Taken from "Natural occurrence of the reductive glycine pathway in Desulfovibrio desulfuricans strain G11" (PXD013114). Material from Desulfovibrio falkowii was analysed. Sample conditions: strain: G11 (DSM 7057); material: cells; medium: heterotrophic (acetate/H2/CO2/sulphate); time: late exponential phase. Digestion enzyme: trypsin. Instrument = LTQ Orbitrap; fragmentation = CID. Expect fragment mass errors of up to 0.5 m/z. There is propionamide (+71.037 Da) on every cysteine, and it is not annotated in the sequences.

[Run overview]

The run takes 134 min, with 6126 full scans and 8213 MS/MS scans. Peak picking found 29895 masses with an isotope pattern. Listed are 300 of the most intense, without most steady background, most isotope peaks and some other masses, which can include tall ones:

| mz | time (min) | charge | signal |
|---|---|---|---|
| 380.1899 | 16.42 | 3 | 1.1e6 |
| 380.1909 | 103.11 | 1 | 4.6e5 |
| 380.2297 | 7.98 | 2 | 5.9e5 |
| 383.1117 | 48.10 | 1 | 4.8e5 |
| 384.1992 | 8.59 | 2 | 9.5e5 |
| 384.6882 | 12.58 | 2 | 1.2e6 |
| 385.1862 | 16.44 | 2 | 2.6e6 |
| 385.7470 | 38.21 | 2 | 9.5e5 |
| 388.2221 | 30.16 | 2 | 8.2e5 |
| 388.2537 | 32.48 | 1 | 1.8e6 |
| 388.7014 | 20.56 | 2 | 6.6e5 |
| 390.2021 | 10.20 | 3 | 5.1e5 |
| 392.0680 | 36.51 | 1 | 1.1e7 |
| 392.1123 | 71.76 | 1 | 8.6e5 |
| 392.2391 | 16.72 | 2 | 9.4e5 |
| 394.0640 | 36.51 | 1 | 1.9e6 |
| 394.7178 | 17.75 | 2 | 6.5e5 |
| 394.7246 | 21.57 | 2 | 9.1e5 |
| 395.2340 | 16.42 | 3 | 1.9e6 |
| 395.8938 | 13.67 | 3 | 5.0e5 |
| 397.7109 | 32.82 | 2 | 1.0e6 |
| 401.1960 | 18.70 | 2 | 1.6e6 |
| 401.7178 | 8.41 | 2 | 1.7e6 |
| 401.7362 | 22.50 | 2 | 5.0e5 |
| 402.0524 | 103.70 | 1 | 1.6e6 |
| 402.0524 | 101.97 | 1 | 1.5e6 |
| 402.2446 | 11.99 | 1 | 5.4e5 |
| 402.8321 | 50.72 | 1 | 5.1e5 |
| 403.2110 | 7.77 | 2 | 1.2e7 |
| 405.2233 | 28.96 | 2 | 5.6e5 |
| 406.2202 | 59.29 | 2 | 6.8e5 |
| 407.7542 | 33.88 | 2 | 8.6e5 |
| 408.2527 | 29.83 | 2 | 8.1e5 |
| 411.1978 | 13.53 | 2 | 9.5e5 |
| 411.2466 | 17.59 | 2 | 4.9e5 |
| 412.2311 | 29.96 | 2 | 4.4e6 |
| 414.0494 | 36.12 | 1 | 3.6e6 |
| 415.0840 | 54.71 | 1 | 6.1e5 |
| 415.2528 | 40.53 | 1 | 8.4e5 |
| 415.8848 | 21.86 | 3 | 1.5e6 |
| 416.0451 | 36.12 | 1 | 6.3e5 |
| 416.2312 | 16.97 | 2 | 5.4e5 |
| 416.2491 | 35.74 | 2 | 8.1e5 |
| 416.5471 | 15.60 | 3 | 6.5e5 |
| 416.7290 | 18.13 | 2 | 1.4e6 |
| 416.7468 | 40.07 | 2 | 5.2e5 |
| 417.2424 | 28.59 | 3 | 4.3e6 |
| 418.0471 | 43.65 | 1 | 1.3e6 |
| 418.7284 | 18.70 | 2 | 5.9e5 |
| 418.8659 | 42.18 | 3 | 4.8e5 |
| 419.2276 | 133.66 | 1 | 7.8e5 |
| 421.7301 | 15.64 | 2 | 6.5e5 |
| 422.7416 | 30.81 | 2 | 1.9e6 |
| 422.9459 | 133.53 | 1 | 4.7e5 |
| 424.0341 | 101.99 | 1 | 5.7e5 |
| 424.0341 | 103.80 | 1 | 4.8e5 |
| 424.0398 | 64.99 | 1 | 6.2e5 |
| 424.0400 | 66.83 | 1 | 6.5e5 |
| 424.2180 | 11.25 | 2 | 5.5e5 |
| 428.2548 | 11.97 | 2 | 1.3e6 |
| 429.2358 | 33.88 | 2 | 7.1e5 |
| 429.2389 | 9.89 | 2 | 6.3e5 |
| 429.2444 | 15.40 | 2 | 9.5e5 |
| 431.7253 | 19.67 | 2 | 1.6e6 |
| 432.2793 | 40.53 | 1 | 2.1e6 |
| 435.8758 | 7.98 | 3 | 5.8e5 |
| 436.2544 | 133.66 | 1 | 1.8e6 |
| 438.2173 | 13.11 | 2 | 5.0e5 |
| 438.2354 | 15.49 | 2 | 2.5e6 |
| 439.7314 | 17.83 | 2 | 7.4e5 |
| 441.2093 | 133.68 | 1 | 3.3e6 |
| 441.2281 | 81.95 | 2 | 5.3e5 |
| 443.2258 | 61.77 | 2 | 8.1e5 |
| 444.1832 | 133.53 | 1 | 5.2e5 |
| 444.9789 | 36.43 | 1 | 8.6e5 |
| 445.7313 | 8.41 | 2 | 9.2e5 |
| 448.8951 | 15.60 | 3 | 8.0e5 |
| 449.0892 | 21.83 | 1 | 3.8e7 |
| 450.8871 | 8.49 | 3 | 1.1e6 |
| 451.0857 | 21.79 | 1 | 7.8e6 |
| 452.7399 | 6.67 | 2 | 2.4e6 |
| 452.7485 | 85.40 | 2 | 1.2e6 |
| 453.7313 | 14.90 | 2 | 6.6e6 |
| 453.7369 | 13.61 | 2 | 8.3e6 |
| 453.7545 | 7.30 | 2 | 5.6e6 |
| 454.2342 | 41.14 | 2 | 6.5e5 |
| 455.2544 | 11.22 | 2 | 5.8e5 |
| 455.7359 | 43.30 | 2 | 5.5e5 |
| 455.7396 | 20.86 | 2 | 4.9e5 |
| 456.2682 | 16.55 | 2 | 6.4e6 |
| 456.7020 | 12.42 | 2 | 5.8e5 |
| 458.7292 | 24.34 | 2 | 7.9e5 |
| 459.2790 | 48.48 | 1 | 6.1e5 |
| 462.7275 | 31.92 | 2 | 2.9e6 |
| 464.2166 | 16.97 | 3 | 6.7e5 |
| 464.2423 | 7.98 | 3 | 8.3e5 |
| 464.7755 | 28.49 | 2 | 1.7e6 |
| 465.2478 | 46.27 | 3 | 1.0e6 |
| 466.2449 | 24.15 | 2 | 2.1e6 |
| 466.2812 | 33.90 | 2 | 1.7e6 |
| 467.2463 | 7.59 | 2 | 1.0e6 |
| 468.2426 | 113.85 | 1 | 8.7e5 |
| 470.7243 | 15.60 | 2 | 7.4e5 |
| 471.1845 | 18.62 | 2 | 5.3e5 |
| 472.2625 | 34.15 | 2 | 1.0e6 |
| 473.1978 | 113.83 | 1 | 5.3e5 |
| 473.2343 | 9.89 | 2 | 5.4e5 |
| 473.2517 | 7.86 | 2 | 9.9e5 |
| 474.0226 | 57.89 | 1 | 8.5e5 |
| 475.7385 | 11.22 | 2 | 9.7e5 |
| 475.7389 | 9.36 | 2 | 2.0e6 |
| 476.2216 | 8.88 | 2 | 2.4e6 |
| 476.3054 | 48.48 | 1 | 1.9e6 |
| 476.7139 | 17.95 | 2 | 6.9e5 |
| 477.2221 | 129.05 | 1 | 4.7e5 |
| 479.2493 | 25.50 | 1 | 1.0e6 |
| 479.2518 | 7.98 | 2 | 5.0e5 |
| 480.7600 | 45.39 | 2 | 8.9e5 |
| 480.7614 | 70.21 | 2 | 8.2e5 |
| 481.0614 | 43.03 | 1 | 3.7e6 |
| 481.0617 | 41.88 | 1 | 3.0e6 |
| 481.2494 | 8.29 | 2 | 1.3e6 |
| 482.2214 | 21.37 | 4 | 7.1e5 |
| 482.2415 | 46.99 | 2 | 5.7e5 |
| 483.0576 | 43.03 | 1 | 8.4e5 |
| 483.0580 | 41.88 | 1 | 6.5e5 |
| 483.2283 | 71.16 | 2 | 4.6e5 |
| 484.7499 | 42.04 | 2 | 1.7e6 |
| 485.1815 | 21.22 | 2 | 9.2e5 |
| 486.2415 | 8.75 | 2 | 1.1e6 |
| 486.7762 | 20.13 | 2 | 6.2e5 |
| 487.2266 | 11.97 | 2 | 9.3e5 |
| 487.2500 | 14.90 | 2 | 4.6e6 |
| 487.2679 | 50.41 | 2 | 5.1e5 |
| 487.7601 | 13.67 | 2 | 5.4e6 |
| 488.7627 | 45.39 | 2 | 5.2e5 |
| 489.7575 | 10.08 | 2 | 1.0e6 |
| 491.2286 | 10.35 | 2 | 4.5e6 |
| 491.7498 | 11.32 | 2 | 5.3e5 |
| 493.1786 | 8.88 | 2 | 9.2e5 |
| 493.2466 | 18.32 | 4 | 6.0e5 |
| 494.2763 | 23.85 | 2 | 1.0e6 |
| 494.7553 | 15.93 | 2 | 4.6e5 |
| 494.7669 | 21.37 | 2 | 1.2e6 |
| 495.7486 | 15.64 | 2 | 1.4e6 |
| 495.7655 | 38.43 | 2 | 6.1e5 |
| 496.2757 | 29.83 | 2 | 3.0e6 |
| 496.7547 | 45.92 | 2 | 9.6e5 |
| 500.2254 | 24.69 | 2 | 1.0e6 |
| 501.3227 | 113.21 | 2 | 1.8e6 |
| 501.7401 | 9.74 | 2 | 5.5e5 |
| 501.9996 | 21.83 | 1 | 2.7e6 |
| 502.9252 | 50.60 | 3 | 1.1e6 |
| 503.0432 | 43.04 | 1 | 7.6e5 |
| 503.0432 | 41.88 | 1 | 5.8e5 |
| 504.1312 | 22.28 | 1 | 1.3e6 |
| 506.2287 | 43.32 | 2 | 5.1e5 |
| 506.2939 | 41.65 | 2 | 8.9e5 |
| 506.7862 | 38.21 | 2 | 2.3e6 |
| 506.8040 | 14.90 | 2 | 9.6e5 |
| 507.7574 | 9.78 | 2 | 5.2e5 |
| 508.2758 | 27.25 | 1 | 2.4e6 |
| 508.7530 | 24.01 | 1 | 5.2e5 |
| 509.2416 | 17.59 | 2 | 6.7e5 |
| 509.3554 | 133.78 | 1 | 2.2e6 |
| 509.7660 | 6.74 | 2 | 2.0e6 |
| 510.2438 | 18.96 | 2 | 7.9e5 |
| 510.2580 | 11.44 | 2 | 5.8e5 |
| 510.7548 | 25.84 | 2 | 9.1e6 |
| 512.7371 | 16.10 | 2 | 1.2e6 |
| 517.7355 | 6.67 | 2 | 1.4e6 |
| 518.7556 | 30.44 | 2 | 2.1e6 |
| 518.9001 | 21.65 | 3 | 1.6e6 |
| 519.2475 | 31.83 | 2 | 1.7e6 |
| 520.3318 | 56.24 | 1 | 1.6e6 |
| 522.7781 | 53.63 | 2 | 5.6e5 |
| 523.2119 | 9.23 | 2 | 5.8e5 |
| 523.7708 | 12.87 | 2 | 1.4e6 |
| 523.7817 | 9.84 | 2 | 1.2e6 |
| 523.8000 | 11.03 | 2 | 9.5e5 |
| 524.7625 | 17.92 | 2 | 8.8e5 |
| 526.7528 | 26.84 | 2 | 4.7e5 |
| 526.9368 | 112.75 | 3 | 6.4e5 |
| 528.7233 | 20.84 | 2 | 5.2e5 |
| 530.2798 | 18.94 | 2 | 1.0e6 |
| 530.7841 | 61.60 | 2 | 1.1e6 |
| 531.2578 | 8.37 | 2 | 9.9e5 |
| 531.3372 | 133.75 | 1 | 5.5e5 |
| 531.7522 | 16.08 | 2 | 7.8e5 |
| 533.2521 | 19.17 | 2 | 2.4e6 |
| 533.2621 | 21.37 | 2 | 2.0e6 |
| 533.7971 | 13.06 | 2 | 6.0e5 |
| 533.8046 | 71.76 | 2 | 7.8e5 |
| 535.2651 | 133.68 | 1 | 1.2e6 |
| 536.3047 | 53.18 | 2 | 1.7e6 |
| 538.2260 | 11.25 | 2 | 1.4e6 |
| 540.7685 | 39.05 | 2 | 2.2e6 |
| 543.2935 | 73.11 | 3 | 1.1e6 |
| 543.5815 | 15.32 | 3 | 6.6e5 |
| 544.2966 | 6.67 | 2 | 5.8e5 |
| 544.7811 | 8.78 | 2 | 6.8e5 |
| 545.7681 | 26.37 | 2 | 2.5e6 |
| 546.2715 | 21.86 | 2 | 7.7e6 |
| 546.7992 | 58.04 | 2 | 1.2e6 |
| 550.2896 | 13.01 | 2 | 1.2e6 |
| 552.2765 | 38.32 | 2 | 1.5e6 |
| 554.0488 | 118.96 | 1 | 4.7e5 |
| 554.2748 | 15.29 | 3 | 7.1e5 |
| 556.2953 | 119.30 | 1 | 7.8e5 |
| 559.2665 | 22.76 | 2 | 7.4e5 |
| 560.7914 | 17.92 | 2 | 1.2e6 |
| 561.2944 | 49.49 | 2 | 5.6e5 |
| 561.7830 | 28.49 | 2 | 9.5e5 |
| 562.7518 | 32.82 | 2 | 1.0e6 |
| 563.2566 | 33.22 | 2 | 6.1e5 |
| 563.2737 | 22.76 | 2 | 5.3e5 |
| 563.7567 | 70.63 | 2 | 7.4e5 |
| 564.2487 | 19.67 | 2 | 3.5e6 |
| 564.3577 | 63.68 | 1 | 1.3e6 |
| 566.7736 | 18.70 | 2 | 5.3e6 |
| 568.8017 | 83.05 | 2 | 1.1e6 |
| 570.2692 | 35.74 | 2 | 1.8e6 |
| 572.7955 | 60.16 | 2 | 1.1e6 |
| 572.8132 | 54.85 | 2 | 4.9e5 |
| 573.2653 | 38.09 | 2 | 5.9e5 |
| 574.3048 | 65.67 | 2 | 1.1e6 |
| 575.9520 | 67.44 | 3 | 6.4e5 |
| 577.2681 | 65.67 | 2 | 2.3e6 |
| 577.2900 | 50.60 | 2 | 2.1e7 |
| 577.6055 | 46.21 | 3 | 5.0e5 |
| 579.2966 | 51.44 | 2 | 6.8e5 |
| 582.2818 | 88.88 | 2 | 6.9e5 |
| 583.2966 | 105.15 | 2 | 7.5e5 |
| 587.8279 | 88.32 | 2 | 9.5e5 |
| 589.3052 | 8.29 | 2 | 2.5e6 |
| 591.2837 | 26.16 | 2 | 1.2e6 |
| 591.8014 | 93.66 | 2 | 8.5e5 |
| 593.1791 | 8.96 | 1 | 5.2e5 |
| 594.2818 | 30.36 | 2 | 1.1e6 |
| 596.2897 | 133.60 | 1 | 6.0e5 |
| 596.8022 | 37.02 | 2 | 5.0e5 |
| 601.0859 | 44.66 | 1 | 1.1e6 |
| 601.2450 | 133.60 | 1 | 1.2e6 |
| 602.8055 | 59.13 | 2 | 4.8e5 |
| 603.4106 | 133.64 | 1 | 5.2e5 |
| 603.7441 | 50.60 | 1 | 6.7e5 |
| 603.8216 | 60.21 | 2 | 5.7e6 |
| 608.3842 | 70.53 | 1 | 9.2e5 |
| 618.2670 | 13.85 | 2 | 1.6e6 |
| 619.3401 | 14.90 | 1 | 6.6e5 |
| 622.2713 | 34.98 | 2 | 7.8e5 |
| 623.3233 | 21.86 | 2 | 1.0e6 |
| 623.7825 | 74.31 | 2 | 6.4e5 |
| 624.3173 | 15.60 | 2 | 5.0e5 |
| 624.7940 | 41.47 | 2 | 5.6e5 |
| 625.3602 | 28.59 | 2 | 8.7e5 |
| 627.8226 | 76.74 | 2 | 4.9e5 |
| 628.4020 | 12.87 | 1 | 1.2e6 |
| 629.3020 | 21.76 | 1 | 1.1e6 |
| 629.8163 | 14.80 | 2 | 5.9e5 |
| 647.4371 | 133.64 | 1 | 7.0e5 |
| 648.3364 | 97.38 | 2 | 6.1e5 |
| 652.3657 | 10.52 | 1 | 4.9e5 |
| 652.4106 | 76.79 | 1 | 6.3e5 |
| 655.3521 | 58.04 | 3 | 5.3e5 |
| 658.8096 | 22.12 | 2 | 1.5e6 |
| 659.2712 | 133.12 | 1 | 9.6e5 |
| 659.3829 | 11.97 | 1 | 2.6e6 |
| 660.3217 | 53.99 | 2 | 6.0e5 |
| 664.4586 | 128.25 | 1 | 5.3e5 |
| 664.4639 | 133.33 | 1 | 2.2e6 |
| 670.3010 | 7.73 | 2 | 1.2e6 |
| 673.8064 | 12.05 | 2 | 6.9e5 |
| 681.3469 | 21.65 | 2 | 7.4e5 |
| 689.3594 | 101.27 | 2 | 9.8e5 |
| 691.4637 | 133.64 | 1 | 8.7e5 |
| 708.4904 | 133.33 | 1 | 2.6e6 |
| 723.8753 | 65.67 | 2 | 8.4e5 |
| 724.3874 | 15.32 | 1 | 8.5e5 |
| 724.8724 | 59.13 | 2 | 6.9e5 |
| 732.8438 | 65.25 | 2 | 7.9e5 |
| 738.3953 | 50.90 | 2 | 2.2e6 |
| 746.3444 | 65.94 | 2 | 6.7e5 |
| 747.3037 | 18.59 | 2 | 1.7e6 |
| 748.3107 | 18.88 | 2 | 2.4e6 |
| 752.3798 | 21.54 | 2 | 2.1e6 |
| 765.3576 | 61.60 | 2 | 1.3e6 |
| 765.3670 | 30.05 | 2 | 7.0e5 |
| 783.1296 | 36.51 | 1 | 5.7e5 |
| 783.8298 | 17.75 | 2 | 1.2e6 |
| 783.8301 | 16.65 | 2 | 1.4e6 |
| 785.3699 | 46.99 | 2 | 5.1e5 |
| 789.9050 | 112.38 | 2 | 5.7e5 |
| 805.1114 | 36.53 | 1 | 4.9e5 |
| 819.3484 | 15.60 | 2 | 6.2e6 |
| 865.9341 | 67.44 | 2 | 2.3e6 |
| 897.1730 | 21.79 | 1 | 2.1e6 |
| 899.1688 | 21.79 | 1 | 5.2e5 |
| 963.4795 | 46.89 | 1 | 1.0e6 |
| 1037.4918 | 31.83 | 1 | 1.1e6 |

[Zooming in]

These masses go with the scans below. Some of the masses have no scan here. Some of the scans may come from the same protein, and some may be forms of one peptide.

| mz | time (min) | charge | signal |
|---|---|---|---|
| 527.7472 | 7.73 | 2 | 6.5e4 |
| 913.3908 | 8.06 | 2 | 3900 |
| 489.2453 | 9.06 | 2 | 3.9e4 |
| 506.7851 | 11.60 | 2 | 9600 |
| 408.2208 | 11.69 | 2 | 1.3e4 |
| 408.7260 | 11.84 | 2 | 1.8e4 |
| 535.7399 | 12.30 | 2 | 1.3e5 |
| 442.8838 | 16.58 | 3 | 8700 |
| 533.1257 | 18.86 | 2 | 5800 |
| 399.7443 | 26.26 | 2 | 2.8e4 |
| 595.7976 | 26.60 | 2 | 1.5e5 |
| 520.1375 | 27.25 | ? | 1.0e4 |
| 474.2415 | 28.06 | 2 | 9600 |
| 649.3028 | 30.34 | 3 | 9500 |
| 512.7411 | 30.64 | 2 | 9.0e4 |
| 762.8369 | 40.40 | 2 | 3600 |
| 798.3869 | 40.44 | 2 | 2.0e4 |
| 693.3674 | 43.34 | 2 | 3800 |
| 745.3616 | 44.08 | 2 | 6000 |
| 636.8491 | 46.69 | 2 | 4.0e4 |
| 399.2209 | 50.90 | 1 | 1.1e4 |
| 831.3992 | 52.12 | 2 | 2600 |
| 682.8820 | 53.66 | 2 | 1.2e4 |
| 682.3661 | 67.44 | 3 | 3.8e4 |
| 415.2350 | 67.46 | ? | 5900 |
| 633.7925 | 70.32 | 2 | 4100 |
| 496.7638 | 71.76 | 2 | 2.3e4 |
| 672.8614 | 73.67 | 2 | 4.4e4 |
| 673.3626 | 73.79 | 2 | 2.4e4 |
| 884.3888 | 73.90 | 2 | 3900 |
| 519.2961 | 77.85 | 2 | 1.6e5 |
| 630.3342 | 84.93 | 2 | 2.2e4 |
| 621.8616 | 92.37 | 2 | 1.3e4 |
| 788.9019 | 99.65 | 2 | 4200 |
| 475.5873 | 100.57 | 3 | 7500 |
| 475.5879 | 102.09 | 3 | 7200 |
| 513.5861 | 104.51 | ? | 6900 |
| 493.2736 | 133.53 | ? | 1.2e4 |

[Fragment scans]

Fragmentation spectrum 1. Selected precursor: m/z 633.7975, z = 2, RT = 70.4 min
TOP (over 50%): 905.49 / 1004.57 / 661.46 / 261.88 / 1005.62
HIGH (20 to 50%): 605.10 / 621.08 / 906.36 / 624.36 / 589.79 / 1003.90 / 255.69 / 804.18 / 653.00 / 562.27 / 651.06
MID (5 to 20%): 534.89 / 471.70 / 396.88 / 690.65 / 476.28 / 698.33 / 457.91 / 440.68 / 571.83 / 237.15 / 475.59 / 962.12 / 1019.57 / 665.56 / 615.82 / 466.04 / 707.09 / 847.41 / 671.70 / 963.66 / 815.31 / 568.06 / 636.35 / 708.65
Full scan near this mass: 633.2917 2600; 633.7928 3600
Hits:
- SCVDEPLFER as its M+1 isotope [0.99]
Protein: Fumarate hydratase (Defa_08080, A0ABQ0E6G4)
Fragment matches: y5 at 661.46, y7 at 905.49, y8 at 1004.57, y9 2+ at 589.79, b4 at 476.28, b7 at 815.31, precursor-H2O 2+ at 624.36, y7 13C at 906.36, y8 13C at 1005.62

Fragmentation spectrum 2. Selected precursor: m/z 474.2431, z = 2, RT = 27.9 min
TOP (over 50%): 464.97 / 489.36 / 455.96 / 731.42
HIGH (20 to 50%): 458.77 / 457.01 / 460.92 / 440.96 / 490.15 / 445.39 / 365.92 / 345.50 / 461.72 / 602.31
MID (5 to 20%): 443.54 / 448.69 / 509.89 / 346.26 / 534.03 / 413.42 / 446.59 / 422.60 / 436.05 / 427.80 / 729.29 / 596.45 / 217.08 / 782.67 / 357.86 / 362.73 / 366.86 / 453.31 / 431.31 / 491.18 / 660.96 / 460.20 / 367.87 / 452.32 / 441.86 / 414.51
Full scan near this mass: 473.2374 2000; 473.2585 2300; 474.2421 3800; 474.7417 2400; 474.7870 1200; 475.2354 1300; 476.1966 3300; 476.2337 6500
Hits:
- TDEIGGLSR [0.35]
- something else [0.65]
Protein: Methyl-accepting chemotaxis protein (Defa_07370, A0ABQ0E679), if the peptide is right
Fragment matches: y5 at 489.36, y6 at 602.31, y7 at 731.42, b2 at 217.08, precursor-H2O 2+ at 464.97

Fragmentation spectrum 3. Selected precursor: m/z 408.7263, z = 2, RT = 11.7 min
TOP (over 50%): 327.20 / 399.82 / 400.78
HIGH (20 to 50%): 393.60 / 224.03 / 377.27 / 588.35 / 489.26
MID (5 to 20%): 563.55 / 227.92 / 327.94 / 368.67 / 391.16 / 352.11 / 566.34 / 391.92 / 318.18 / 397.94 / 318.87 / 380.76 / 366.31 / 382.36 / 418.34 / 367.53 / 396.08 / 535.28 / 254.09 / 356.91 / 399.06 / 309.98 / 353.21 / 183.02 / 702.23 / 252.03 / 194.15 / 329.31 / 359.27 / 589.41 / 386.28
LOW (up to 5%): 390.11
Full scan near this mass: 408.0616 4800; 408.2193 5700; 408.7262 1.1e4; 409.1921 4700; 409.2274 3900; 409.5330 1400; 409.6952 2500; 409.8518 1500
Hits:
- LNVAENR as its M+1 isotope [0.90]
Protein: Thioredoxin (Defa_26030, A0ABQ0EBY5)
Fragment matches: y3 at 418.34, y4 at 489.26, y5 at 588.35, y6 at 702.23, b2 at 227.92, b3 at 327.20, y5 13C at 589.41

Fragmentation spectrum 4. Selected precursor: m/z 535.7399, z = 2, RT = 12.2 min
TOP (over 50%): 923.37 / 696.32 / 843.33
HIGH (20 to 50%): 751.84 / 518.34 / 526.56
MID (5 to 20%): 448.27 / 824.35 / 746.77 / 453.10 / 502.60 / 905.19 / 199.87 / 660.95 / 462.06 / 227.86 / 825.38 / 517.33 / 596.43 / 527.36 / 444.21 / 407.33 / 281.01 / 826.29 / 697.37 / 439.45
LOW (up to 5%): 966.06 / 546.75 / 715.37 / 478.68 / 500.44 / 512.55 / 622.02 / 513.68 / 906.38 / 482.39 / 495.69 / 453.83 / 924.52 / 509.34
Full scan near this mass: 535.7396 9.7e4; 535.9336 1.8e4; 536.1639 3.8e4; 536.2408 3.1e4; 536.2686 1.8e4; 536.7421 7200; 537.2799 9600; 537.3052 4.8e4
Hits:
- NIQEHDSVE [0.99]
Protein: Cell division protein ZapB (Defa_06190, A0ABQ0E5W1)
Fragment matches: y6 at 715.37, y7 at 843.33, y8 2+ at 478.68, b2 at 227.86, b7 at 824.35, b8 at 923.37, b8-H2O at 905.19, a2 at 199.87, precursor-H2O 2+ at 526.56, b7 13C at 825.38, b8 13C at 924.52

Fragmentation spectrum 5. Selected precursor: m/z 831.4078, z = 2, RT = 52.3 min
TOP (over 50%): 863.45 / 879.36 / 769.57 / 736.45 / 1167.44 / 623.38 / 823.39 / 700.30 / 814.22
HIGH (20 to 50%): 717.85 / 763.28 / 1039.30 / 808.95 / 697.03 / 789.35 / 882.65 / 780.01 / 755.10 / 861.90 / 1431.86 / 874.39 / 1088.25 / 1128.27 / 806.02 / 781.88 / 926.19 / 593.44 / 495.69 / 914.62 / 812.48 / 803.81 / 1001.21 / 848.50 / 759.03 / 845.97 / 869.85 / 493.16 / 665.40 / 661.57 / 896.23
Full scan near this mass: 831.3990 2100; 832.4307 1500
Hits:
- LVEGDAAAQAIQCCK [0.60]
- something else [0.40]
Protein: RidA family protein (Defa_12540, A0ABQ0E7Y6), if the peptide is right
Fragment matches: y4 at 623.38, y5 at 736.45, b12 at 1167.44, y6-H2O at 789.35

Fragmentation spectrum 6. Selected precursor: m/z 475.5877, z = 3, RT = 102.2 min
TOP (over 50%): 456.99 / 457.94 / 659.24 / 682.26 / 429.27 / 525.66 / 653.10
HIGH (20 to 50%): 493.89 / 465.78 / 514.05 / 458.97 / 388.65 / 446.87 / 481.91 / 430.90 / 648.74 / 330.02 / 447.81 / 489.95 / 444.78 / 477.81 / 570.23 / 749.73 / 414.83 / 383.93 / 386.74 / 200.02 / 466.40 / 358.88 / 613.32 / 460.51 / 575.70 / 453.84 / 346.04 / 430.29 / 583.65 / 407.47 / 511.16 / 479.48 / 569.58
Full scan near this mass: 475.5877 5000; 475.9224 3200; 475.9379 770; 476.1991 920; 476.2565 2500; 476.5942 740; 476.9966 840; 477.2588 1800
Hits:
- HSGELEIYHVLK [0.85]
- something else [0.15]
Protein: Cupin domain-containing protein (Defa_25170, A0ABQ0EBG0)
Fragment matches: y5 at 659.24, y6 2+ at 386.74, b7 2+ at 383.93, b10 2+ at 583.65

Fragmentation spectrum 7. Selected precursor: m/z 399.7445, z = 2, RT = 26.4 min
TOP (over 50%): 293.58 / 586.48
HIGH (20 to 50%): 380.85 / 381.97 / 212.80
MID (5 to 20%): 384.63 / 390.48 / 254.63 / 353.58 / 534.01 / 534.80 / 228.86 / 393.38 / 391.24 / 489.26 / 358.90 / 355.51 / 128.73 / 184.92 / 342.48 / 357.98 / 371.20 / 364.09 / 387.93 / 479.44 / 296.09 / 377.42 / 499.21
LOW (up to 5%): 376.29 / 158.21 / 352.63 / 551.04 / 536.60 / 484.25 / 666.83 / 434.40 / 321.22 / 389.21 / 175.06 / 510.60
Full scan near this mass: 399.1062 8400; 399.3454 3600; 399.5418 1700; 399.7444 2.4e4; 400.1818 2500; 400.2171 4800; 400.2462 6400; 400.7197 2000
Hits:
- LVPGSGLR [0.40]
- something else [0.60]
Protein: Fumarate hydratase (Defa_08080, A0ABQ0E6G4), if the peptide is right
Fragment matches: y1 at 175.06, y5 at 489.26, y6 at 586.48, y6 2+ at 293.58

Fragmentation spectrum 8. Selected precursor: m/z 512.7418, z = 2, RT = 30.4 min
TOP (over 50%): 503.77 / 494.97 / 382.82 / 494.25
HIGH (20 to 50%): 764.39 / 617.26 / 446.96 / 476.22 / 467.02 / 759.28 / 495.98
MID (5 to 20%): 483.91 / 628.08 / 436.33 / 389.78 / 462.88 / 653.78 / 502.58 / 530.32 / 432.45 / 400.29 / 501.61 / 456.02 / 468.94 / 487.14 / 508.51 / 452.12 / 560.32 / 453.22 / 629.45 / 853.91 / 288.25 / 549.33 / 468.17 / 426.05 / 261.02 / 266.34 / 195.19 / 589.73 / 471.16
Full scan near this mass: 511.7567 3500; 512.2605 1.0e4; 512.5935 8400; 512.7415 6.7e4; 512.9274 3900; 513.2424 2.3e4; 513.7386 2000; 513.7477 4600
Hits:
- EMFGGPGTTK [0.90]
Protein: Cupin domain-containing protein (Defa_25170, A0ABQ0EBG0)
Fragment matches: y6 at 560.32, y7 at 617.26, y8 at 764.39, y8 2+ at 382.82, b2 at 261.02, b8-H2O at 759.28, precursor-H2O 2+ at 503.77

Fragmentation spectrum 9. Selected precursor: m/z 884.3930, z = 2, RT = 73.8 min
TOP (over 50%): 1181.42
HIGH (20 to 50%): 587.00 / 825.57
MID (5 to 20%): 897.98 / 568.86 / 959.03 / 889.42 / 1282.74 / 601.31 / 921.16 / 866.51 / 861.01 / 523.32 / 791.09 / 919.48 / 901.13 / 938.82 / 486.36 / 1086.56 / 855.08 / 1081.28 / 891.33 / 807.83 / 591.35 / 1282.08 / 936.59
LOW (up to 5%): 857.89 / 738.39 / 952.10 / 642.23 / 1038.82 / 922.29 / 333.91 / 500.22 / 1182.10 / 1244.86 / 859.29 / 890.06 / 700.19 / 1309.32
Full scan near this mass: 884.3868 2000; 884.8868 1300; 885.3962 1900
Hits:
- EGDALTPCMDLTSSEK [0.90]
Protein: SHSP domain-containing protein (Defa_28220, A0ABQ0EC04)
Fragment matches: y10 at 1181.42, y10 2+ at 591.35, y11 at 1282.74, b6 at 587.00

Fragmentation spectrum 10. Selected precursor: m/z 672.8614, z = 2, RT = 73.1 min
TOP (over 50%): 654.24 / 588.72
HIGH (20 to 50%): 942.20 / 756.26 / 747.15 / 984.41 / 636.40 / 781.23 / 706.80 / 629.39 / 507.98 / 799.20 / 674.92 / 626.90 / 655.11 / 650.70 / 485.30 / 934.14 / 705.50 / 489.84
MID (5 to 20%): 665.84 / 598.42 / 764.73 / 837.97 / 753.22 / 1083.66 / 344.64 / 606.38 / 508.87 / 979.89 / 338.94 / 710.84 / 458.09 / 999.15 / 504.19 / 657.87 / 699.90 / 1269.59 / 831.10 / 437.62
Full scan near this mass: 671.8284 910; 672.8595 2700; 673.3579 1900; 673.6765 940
Hits:
- SCVEVSALPLGAK [0.99]
Protein: RidA family protein (Defa_12540, A0ABQ0E7Y6)
Fragment matches: y5 at 485.30, y6 at 598.42, y8 at 756.26, y10 at 984.41, y11 at 1083.66, y12 2+ at 629.39, b4 at 489.84, b7 at 747.15

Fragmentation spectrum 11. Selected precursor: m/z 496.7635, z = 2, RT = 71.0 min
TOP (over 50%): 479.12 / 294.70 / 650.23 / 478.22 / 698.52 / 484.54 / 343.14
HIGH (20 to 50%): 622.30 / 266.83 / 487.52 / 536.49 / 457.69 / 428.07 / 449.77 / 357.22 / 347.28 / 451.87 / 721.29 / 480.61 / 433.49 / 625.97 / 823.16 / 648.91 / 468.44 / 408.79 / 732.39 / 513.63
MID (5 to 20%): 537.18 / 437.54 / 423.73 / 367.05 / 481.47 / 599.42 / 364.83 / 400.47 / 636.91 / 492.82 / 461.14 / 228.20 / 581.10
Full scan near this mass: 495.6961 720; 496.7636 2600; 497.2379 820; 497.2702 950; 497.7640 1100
Hits:
- YMELIAPR [0.95]
Protein: Glutamate-1-semialdehyde 2,1-aminomutase (hemL, A0ABQ0E4Y6)
Fragment matches: y3 at 343.14, y6 at 698.52, b4 at 537.18, b5 at 650.23, b6 at 721.29, precursor-H2O 2+ at 487.52

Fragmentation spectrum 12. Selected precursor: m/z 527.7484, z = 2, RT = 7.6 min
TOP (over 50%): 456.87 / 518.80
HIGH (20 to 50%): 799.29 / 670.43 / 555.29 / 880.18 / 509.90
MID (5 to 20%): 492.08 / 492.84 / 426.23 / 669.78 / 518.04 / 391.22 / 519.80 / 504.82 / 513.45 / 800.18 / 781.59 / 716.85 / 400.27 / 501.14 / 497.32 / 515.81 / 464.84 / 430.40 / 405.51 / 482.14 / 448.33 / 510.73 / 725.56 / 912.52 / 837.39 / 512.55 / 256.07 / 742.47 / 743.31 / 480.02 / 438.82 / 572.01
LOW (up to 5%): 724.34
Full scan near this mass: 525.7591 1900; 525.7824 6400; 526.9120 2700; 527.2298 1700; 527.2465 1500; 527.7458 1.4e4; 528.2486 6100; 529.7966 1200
Hits:
- AALEDENHR [0.99]
Protein: Cell division protein ZapB (Defa_06190, A0ABQ0E5W1)
Fragment matches: y3 at 426.23, y4 at 555.29, y5 at 670.43, y6 at 799.29, y6 2+ at 400.27, y7 at 912.52, y7 2+ at 456.87, b3 at 256.07, b8 at 880.18, y6-H2O 2+ at 391.22, b5-H2O at 482.14, precursor-H2O 2+ at 518.80, y6 13C at 800.18

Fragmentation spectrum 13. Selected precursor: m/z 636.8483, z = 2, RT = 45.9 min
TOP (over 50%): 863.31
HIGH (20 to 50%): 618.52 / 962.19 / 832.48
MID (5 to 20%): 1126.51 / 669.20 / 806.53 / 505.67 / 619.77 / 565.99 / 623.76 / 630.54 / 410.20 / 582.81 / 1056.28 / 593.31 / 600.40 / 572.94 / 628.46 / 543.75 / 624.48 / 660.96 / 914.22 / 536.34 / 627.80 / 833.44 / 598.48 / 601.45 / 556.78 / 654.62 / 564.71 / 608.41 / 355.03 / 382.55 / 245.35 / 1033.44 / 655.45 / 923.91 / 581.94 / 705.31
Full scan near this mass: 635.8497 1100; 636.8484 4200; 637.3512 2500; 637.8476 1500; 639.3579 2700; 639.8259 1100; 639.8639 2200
Hits:
- APAAVGPYSQAIK [0.99]
Protein: RidA family protein (Defa_12540, A0ABQ0E7Y6)
Fragment matches: y6 2+ at 355.03, y7 at 806.53, y8 at 863.31, y10 at 1033.44, b5 at 410.20, b12 at 1126.51, y11-H2O 2+ at 543.75, precursor-H2O 2+ at 627.80

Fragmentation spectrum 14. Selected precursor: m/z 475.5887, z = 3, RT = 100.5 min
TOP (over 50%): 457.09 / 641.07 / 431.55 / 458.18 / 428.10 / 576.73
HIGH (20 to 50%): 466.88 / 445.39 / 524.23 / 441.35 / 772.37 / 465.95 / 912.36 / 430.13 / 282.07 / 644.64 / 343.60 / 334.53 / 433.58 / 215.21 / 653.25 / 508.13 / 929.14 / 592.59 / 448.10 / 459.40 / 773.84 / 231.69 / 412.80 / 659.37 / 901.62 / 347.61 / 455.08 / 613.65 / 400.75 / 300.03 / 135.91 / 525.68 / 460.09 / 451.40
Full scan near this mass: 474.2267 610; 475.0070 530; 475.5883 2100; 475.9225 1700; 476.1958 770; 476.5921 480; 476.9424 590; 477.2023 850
Hits:
- HSGELEIYHVLK [0.99]
Protein: Cupin domain-containing protein (Defa_25170, A0ABQ0EBG0)
Fragment matches: y5 at 659.37, y6 at 772.37, y7 at 901.62, y7 2+ at 451.40, y8 2+ at 508.13, y11 2+ at 644.64, y11 3+ at 430.13, b3 at 282.07, b5 at 524.23, b6 at 653.25, Y immonium at 135.91

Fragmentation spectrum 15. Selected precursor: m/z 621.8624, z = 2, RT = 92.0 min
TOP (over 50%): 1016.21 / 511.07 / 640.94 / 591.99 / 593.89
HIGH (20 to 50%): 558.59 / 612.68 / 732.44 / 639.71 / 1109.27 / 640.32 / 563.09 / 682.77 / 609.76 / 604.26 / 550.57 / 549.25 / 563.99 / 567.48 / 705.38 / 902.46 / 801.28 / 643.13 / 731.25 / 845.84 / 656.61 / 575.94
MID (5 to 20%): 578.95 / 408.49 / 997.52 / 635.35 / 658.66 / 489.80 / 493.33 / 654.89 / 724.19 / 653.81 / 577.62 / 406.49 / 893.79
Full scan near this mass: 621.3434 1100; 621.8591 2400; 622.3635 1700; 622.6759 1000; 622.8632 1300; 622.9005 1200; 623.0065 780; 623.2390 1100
Hits:
- IIGGGLPVGAFGGK [0.90]
Protein: Glutamate-1-semialdehyde 2,1-aminomutase (hemL, A0ABQ0E4Y6)
Fragment matches: y7 at 635.35, y8 at 732.44, y10 at 902.46, y12 at 1016.21, b6 at 511.07, b6-H2O at 493.33, precursor-H2O 2+ at 612.68

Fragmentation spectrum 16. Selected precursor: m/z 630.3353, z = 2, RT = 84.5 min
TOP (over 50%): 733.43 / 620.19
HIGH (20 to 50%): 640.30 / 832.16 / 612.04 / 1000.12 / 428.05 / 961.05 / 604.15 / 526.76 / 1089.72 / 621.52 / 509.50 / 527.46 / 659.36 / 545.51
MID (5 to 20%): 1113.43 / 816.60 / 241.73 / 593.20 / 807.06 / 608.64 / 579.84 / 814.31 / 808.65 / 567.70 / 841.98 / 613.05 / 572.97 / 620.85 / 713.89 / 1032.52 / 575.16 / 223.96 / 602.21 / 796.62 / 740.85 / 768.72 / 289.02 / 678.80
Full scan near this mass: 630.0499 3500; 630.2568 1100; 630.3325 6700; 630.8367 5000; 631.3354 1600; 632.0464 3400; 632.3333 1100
Hits:
- GLGAEVICEGLK [0.99]
Protein: Flavodoxin (Defa_02390, A0ABQ0E525)
Fragment matches: y5 at 620.19, y6 at 733.43, y7 at 832.16, y9 at 1032.52, y10 2+ at 545.51, b5 at 428.05, b7 at 640.30, b8 at 814.31, b10 at 1000.12, b11 at 1113.43, y5-H2O or y11 2+ at 602.21, precursor-H2O 2+ at 621.52

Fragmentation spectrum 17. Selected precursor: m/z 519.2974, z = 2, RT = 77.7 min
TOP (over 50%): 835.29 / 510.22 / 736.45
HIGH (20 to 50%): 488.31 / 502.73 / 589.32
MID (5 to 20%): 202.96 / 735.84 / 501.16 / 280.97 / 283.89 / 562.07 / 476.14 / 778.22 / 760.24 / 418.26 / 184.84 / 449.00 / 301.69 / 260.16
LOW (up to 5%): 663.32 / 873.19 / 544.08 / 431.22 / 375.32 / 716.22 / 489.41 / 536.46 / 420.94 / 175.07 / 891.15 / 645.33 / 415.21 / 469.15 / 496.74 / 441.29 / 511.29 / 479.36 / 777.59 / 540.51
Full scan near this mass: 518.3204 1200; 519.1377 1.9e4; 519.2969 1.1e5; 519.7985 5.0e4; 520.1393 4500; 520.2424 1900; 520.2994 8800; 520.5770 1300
Hits:
- TTVFITDIK [0.99]
Protein: RidA family protein (Defa_12540, A0ABQ0E7Y6)
Fragment matches: y2 at 260.16, y3 at 375.32, y4 at 476.14, y5 at 589.32, y6 at 736.45, y7 at 835.29, y7 2+ at 418.26, b2 at 202.96, b4 at 449.00, b5 at 562.07, b6 at 663.32, b7 at 778.22, b2-H2O at 184.84, b3-H2O at 283.89, b4-H2O at 431.22, b5-H2O at 544.08, b6-H2O at 645.33, b7-H2O at 760.24, a2 at 175.07, precursor-H2O 2+ at 510.22

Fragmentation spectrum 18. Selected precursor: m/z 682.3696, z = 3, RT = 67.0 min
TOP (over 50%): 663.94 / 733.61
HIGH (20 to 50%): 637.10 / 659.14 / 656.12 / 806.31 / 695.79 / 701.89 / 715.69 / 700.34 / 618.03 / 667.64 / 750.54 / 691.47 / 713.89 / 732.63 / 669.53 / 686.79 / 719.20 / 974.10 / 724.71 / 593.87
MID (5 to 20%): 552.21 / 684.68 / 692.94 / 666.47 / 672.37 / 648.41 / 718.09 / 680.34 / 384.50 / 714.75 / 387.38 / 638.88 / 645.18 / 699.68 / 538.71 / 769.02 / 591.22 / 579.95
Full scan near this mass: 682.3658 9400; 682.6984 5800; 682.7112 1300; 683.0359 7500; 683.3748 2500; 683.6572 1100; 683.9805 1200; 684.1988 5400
Hits: no peptide assigned

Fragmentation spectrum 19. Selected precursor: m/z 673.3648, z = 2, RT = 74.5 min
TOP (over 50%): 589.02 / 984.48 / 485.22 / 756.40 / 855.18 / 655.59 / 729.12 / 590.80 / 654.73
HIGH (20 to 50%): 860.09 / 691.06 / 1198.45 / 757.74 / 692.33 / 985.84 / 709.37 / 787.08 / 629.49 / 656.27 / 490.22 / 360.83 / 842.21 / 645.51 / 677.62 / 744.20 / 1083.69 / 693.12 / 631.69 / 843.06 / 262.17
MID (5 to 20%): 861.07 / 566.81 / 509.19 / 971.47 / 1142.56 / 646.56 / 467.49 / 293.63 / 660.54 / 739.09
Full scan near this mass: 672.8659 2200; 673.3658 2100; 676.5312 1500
Hits:
- SCVEVSALPLGAK as its M+1 isotope [0.99]
Protein: RidA family protein (Defa_12540, A0ABQ0E7Y6)
Fragment matches: y5 at 485.22, y8 at 756.40, y9 at 855.18, y10 at 984.48, y11 at 1083.69, y12 2+ at 629.49, b2 at 262.17, b3 at 360.83, b4 at 490.22, b5 at 589.02, b8 at 860.09, b12 at 1198.45, b7-H2O at 729.12, b8-H2O at 842.21, b8 13C at 861.07

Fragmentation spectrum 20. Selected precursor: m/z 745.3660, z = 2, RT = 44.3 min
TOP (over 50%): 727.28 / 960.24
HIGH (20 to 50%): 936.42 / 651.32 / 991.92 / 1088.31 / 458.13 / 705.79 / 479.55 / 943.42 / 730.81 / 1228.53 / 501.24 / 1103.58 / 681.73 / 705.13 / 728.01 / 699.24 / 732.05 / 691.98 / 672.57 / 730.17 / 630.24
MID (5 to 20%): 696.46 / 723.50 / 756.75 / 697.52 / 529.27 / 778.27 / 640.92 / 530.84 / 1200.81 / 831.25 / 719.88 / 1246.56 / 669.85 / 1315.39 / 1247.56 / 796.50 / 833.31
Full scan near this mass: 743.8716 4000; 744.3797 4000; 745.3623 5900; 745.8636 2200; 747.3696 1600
Hits:
- STASAENAVEQINR [0.98]
Protein: Methyl-accepting chemotaxis protein (Defa_07370, A0ABQ0E679)
Fragment matches: y8 at 943.42, y12 2+ at 651.32, b9 at 831.25, b10 at 960.24, b11 at 1088.31, b13 at 1315.39, b6-H2O at 529.27

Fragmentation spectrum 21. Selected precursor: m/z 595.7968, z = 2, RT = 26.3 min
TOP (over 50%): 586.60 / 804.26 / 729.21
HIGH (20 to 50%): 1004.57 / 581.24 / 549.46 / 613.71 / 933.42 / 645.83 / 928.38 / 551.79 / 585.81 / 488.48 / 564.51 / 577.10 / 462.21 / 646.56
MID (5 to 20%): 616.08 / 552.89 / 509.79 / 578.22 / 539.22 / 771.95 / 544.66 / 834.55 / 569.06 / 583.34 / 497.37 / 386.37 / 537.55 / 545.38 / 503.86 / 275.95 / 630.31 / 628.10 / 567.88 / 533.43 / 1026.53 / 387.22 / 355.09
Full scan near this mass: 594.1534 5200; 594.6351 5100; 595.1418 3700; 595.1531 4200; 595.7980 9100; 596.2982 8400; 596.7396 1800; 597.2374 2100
Hits:
- VSAESAALGEEK [0.99]
Protein: Cell division protein ZapB (Defa_06190, A0ABQ0E5W1)
Fragment matches: y2 at 275.95, y4 at 462.21, y8 at 804.26, y9 at 933.42, y10 at 1004.57, b6 at 545.38, b7 at 616.08, b8 at 729.21, b11-H2O at 1026.53, precursor-H2O 2+ at 586.60

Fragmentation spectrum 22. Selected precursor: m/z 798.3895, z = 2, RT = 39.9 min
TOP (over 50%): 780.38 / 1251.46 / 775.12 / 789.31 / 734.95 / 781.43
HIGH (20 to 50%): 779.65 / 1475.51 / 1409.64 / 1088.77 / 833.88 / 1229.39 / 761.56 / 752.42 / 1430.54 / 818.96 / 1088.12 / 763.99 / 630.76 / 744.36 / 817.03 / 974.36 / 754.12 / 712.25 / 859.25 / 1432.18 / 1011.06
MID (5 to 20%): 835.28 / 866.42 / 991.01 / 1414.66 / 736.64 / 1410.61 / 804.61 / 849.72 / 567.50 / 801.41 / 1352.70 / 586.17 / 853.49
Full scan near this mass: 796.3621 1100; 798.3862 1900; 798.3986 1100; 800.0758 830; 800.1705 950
Hits:
- GQGTYNDNGTEVLVK as its M+1 isotope [0.85]
- something else [0.15]
Protein: Cupin domain-containing protein (Defa_25170, A0ABQ0EBG0)
Fragment matches: y8 at 859.25, y9 at 974.36, y10 at 1088.77, y11 at 1251.46, y12 at 1352.70, y13 at 1409.64, b14-H2O at 1430.54, y13 13C at 1410.61

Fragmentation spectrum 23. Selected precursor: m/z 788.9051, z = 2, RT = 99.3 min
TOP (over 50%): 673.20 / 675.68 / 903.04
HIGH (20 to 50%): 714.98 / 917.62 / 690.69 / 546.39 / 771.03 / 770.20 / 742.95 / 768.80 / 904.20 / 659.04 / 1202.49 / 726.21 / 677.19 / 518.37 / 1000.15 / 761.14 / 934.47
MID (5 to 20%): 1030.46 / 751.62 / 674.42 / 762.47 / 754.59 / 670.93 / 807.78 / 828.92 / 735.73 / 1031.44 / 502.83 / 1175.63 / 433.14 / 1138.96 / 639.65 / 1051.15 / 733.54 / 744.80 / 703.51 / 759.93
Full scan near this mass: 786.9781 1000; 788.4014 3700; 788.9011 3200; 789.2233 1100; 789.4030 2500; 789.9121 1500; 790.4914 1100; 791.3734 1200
Hits:
- ILFGDLEDPNSTVR as its M+1 isotope [0.80]
- something else [0.20]
Protein: 4Fe-4S dicluster domain-containing protein (Defa_22360, A0ABQ0EAB1), if the peptide is right
Fragment matches: y6 at 673.20, y8 at 917.62, y9 at 1030.46, y11 at 1202.49, y12 2+ at 675.68, b5 at 546.39, b6 at 659.04, y9 13C at 1031.44

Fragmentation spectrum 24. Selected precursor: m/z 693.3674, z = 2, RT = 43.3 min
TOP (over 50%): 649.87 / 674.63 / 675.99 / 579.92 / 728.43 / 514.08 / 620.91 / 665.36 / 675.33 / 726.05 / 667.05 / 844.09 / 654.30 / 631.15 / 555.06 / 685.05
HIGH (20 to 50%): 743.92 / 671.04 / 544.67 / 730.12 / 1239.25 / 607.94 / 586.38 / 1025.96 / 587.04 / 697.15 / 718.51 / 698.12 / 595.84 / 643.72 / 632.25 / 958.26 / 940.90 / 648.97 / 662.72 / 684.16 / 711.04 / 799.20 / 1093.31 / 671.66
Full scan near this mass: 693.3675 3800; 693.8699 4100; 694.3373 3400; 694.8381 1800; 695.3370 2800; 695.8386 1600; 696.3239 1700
Hits:
- LIDEAAEGGAQAIK [0.50]
- something else [0.50]
Protein: N-acetylneuraminate synthase family protein (Defa_03050, A0ABQ0E528), if the peptide is right
Fragment matches: precursor-H2O 2+ at 684.16

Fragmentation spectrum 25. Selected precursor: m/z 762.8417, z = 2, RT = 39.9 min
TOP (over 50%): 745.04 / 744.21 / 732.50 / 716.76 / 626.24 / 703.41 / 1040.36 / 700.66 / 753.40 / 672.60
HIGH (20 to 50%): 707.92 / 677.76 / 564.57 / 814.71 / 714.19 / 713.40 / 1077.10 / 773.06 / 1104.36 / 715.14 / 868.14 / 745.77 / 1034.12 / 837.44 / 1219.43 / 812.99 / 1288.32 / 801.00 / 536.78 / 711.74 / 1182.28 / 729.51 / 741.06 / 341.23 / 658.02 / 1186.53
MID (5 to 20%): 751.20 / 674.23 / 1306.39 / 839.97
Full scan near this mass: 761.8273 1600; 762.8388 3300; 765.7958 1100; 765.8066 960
Hits:
- VAEGQFEMSDQQR [0.90]
Protein: Methyl-accepting chemotaxis protein (Defa_07370, A0ABQ0E679)
Fragment matches: y8 at 1040.36, y11 2+ at 677.76, y12 2+ at 713.40, precursor-H2O 2+ at 753.40

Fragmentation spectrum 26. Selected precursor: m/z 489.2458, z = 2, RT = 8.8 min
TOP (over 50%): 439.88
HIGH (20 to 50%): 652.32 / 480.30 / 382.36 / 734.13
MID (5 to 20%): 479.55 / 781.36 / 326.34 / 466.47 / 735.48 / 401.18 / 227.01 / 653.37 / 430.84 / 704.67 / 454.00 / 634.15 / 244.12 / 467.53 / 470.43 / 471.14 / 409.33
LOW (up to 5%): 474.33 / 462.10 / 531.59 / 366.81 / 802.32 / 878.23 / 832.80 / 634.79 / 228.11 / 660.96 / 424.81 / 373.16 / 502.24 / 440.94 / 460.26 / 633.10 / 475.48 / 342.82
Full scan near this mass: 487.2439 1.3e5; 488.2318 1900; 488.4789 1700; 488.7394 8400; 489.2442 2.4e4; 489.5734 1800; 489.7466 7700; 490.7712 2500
Hits: unassigned

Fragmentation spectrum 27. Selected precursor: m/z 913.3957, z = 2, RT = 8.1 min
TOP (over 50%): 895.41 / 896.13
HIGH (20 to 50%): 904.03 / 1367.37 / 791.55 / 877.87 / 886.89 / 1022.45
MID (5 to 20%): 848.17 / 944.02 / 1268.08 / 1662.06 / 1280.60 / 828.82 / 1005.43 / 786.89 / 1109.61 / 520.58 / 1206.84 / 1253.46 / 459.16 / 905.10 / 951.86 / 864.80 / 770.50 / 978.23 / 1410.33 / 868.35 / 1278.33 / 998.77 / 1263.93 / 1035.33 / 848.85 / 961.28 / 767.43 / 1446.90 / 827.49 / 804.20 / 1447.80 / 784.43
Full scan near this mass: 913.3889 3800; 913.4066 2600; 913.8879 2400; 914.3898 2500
Hits:
- ATTNASGNSCGPCGTSQK [0.99]
Fragment matches: y5 at 520.58, y7 at 791.55, y8 at 848.17, y9 at 1022.45, y10 at 1109.61, y12 at 1280.60, y13 at 1367.37, y16 2+ at 827.49, y17 2+ at 877.87, b5 at 459.16, b9 at 804.20, b10 at 978.23, b11 at 1035.33, y9-NH3 at 1005.43, b10-NH3 at 961.28, precursor-H2O 2+ at 904.03

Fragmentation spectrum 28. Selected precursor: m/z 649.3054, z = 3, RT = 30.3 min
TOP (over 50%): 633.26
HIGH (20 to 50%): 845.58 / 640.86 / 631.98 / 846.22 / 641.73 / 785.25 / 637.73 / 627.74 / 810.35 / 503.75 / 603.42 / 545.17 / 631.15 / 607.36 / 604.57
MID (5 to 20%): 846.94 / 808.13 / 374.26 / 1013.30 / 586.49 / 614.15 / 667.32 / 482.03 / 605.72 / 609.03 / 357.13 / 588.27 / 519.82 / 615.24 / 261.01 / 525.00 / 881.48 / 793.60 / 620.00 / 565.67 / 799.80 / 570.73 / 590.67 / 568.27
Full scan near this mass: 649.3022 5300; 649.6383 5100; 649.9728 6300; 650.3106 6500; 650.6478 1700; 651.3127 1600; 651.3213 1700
Hits:
- GGAAASQDAHGGSSGMTGISVK [0.60]
- something else [0.40]
Protein: Probable membrane transporter protein (Defa_23730, A0ABQ0EBC1), if the peptide is right
Fragment matches: y17 2+ at 810.35, y18 2+ at 845.58

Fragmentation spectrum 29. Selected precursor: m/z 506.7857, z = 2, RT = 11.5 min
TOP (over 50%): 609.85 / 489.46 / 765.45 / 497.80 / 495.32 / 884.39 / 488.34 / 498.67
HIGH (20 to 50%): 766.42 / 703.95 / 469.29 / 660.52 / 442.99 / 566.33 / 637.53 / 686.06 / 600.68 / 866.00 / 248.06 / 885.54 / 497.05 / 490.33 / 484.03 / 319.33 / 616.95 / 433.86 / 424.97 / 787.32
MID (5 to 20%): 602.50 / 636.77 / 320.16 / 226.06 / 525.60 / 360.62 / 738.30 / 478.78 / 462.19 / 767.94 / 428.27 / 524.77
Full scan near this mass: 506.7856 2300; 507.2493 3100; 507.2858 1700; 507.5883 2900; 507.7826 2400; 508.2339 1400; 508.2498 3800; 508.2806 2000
Hits:
- KPEALPETK [0.90]
Protein: SHSP domain-containing protein (Defa_28220, A0ABQ0EC04)
Fragment matches: y2 at 248.06, y7 at 787.32, y8 at 884.39, y8 2+ at 442.99, b2 at 226.06, b7 at 765.45, b8 2+ or y8-H2O 2+ at 433.86, precursor-H2O 2+ at 497.80, b7 13C at 766.42, y8 13C at 885.54

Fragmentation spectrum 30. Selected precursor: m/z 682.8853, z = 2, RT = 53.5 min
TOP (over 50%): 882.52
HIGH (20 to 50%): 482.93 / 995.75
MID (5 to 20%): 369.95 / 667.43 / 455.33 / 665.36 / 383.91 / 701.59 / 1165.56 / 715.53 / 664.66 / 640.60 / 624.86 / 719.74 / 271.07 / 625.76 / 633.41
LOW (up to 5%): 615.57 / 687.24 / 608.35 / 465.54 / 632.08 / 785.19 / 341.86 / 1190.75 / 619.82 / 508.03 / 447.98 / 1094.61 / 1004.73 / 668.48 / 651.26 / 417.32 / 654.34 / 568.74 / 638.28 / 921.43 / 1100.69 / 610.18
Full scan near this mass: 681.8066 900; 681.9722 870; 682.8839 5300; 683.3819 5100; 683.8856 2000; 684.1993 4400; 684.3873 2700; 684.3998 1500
Hits:
- AQAVIPGGVNSPVR [0.90]
Protein: Glutamate-1-semialdehyde 2,1-aminomutase (hemL, A0ABQ0E4Y6)
Fragment matches: y8 at 785.19, y9 at 882.52, y10 at 995.75, y11 at 1094.61, y12 at 1165.56, b3 at 271.07, b4 at 369.95, b5 at 482.93, b13 at 1190.75, y6-NH3 at 654.34, a5 at 455.33

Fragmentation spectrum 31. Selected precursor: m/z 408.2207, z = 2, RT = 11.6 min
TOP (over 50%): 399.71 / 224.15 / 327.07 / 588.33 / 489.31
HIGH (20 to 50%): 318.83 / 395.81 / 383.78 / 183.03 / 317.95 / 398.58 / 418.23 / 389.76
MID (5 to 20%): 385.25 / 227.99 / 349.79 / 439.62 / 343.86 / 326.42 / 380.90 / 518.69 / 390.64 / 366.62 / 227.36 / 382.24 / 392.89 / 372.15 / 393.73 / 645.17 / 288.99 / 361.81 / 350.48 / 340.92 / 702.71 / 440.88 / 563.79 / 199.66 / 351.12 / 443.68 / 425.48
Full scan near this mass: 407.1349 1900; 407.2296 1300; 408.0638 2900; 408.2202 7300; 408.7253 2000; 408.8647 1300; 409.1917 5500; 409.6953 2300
Hits:
- LNVAENR [0.99]
Protein: Thioredoxin (Defa_26030, A0ABQ0EBY5)
Fragment matches: y2 at 288.99, y3 at 418.23, y4 at 489.31, y5 at 588.33, b2 at 227.99, b3 at 327.07, precursor-H2O 2+ at 399.71

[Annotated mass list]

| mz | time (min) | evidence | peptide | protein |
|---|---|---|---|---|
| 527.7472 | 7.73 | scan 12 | AALEDENHR | Cell division protein ZapB (A0ABQ0E5W1) |
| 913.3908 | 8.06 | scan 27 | ATTNASGNSCGPCGTSQK | - |
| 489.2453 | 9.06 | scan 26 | not assigned | - |
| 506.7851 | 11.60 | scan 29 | KPEALPETK | SHSP domain-containing protein (A0ABQ0EC04) |
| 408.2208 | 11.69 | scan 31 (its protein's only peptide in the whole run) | LNVAENR | Thioredoxin (A0ABQ0EBY5) (rests on one peptide) |
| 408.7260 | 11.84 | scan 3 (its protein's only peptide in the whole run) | LNVAENR as its M+1 isotope | Thioredoxin (A0ABQ0EBY5) (rests on one peptide) |
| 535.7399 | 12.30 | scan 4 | NIQEHDSVE | Cell division protein ZapB (A0ABQ0E5W1) |
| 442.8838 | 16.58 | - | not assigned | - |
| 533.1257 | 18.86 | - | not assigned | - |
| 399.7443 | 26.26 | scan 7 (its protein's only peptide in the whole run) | LVPGSGLR (only a guess) | Fumarate hydratase (A0ABQ0E6G4), if the peptide is right (rests on one peptide) |
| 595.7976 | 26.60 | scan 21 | VSAESAALGEEK | Cell division protein ZapB (A0ABQ0E5W1) |
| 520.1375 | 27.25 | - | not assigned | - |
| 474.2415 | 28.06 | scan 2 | TDEIGGLSR (only a guess) | Methyl-accepting chemotaxis protein (A0ABQ0E679), if the peptide is right |
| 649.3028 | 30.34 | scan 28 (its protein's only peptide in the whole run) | GGAAASQDAHGGSSGMTGISVK (uncertain) | Probable membrane transporter protein (A0ABQ0EBC1), if the peptide is right (rests on one peptide) |
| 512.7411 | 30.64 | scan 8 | EMFGGPGTTK | Cupin domain-containing protein (A0ABQ0EBG0) |
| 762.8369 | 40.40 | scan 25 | VAEGQFEMSDQQR | Methyl-accepting chemotaxis protein (A0ABQ0E679) |
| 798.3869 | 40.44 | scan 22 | GQGTYNDNGTEVLVK as its M+1 isotope | Cupin domain-containing protein (A0ABQ0EBG0) |
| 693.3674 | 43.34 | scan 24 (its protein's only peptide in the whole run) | LIDEAAEGGAQAIK (uncertain) | N-acetylneuraminate synthase family protein (A0ABQ0E528), if the peptide is right (rests on one peptide) |
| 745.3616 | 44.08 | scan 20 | STASAENAVEQINR | Methyl-accepting chemotaxis protein (A0ABQ0E679) |
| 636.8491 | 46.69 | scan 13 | APAAVGPYSQAIK | RidA family protein (A0ABQ0E7Y6) |
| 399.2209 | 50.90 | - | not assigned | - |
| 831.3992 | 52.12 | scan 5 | LVEGDAAAQAIQCCK (uncertain) | RidA family protein (A0ABQ0E7Y6), if the peptide is right |
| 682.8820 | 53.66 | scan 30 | AQAVIPGGVNSPVR | hemL |
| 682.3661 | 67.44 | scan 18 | not assigned | - |
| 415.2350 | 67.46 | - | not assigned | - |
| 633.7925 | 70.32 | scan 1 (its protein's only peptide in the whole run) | SCVDEPLFER as its M+1 isotope | Fumarate hydratase (A0ABQ0E6G4) (rests on one peptide) |
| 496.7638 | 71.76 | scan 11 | YMELIAPR | hemL |
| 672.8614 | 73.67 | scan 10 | SCVEVSALPLGAK | RidA family protein (A0ABQ0E7Y6) |
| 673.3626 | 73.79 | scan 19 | SCVEVSALPLGAK as its M+1 isotope | RidA family protein (A0ABQ0E7Y6) |
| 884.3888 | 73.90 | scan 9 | EGDALTPCMDLTSSEK | SHSP domain-containing protein (A0ABQ0EC04) |
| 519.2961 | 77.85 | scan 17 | TTVFITDIK | RidA family protein (A0ABQ0E7Y6) |
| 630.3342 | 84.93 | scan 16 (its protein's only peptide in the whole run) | GLGAEVICEGLK | Flavodoxin (A0ABQ0E525) (rests on one peptide) |
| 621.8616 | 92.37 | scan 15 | IIGGGLPVGAFGGK | hemL |
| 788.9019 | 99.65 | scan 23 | ILFGDLEDPNSTVR as its M+1 isotope (uncertain) | 4Fe-4S dicluster domain-containing protein (A0ABQ0EAB1), if the peptide is right |
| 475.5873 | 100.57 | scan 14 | HSGELEIYHVLK | Cupin domain-containing protein (A0ABQ0EBG0) |
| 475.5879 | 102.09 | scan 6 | HSGELEIYHVLK | Cupin domain-containing protein (A0ABQ0EBG0) |
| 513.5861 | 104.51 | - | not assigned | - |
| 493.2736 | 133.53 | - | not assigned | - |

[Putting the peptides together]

- Scans 4, 12 and 21: 3 peptides of Cell division protein ZapB (Defa_06190, A0ABQ0E5W1). These scans cover residues 28-48 and 73-81 of its 81 residues.
- Scans 6, 8, 14 and 22: 3 peptides of Cupin domain-containing protein (Defa_25170, A0ABQ0EBG0). These scans cover residues 14-23 and 56-82 of its 115 residues.
- Scans 9 and 29: 2 peptides of SHSP domain-containing protein (Defa_28220, A0ABQ0EC04). These scans cover residues 60-75 and 158-166 of its 173 residues.
- Scans 10, 13, 17 and 19: 3 peptides of RidA family protein (Defa_12540, A0ABQ0E7Y6). These scans cover residues 11-23, 76-84 and 105-117 of its 126 residues. Scan 5 may belong here too.
- Scans 11, 15 and 30: 3 peptides of Glutamate-1-semialdehyde 2,1-aminomutase (hemL, A0ABQ0E4Y6). These scans cover residues 12-25, 267-280 and 283-290 of its 423 residues.
- Scans 20 and 25: 2 peptides of Methyl-accepting chemotaxis protein (Defa_07370, A0ABQ0E679). These scans cover residues 321-333 and 585-598 of its 686 residues. Scan 2 may belong here too.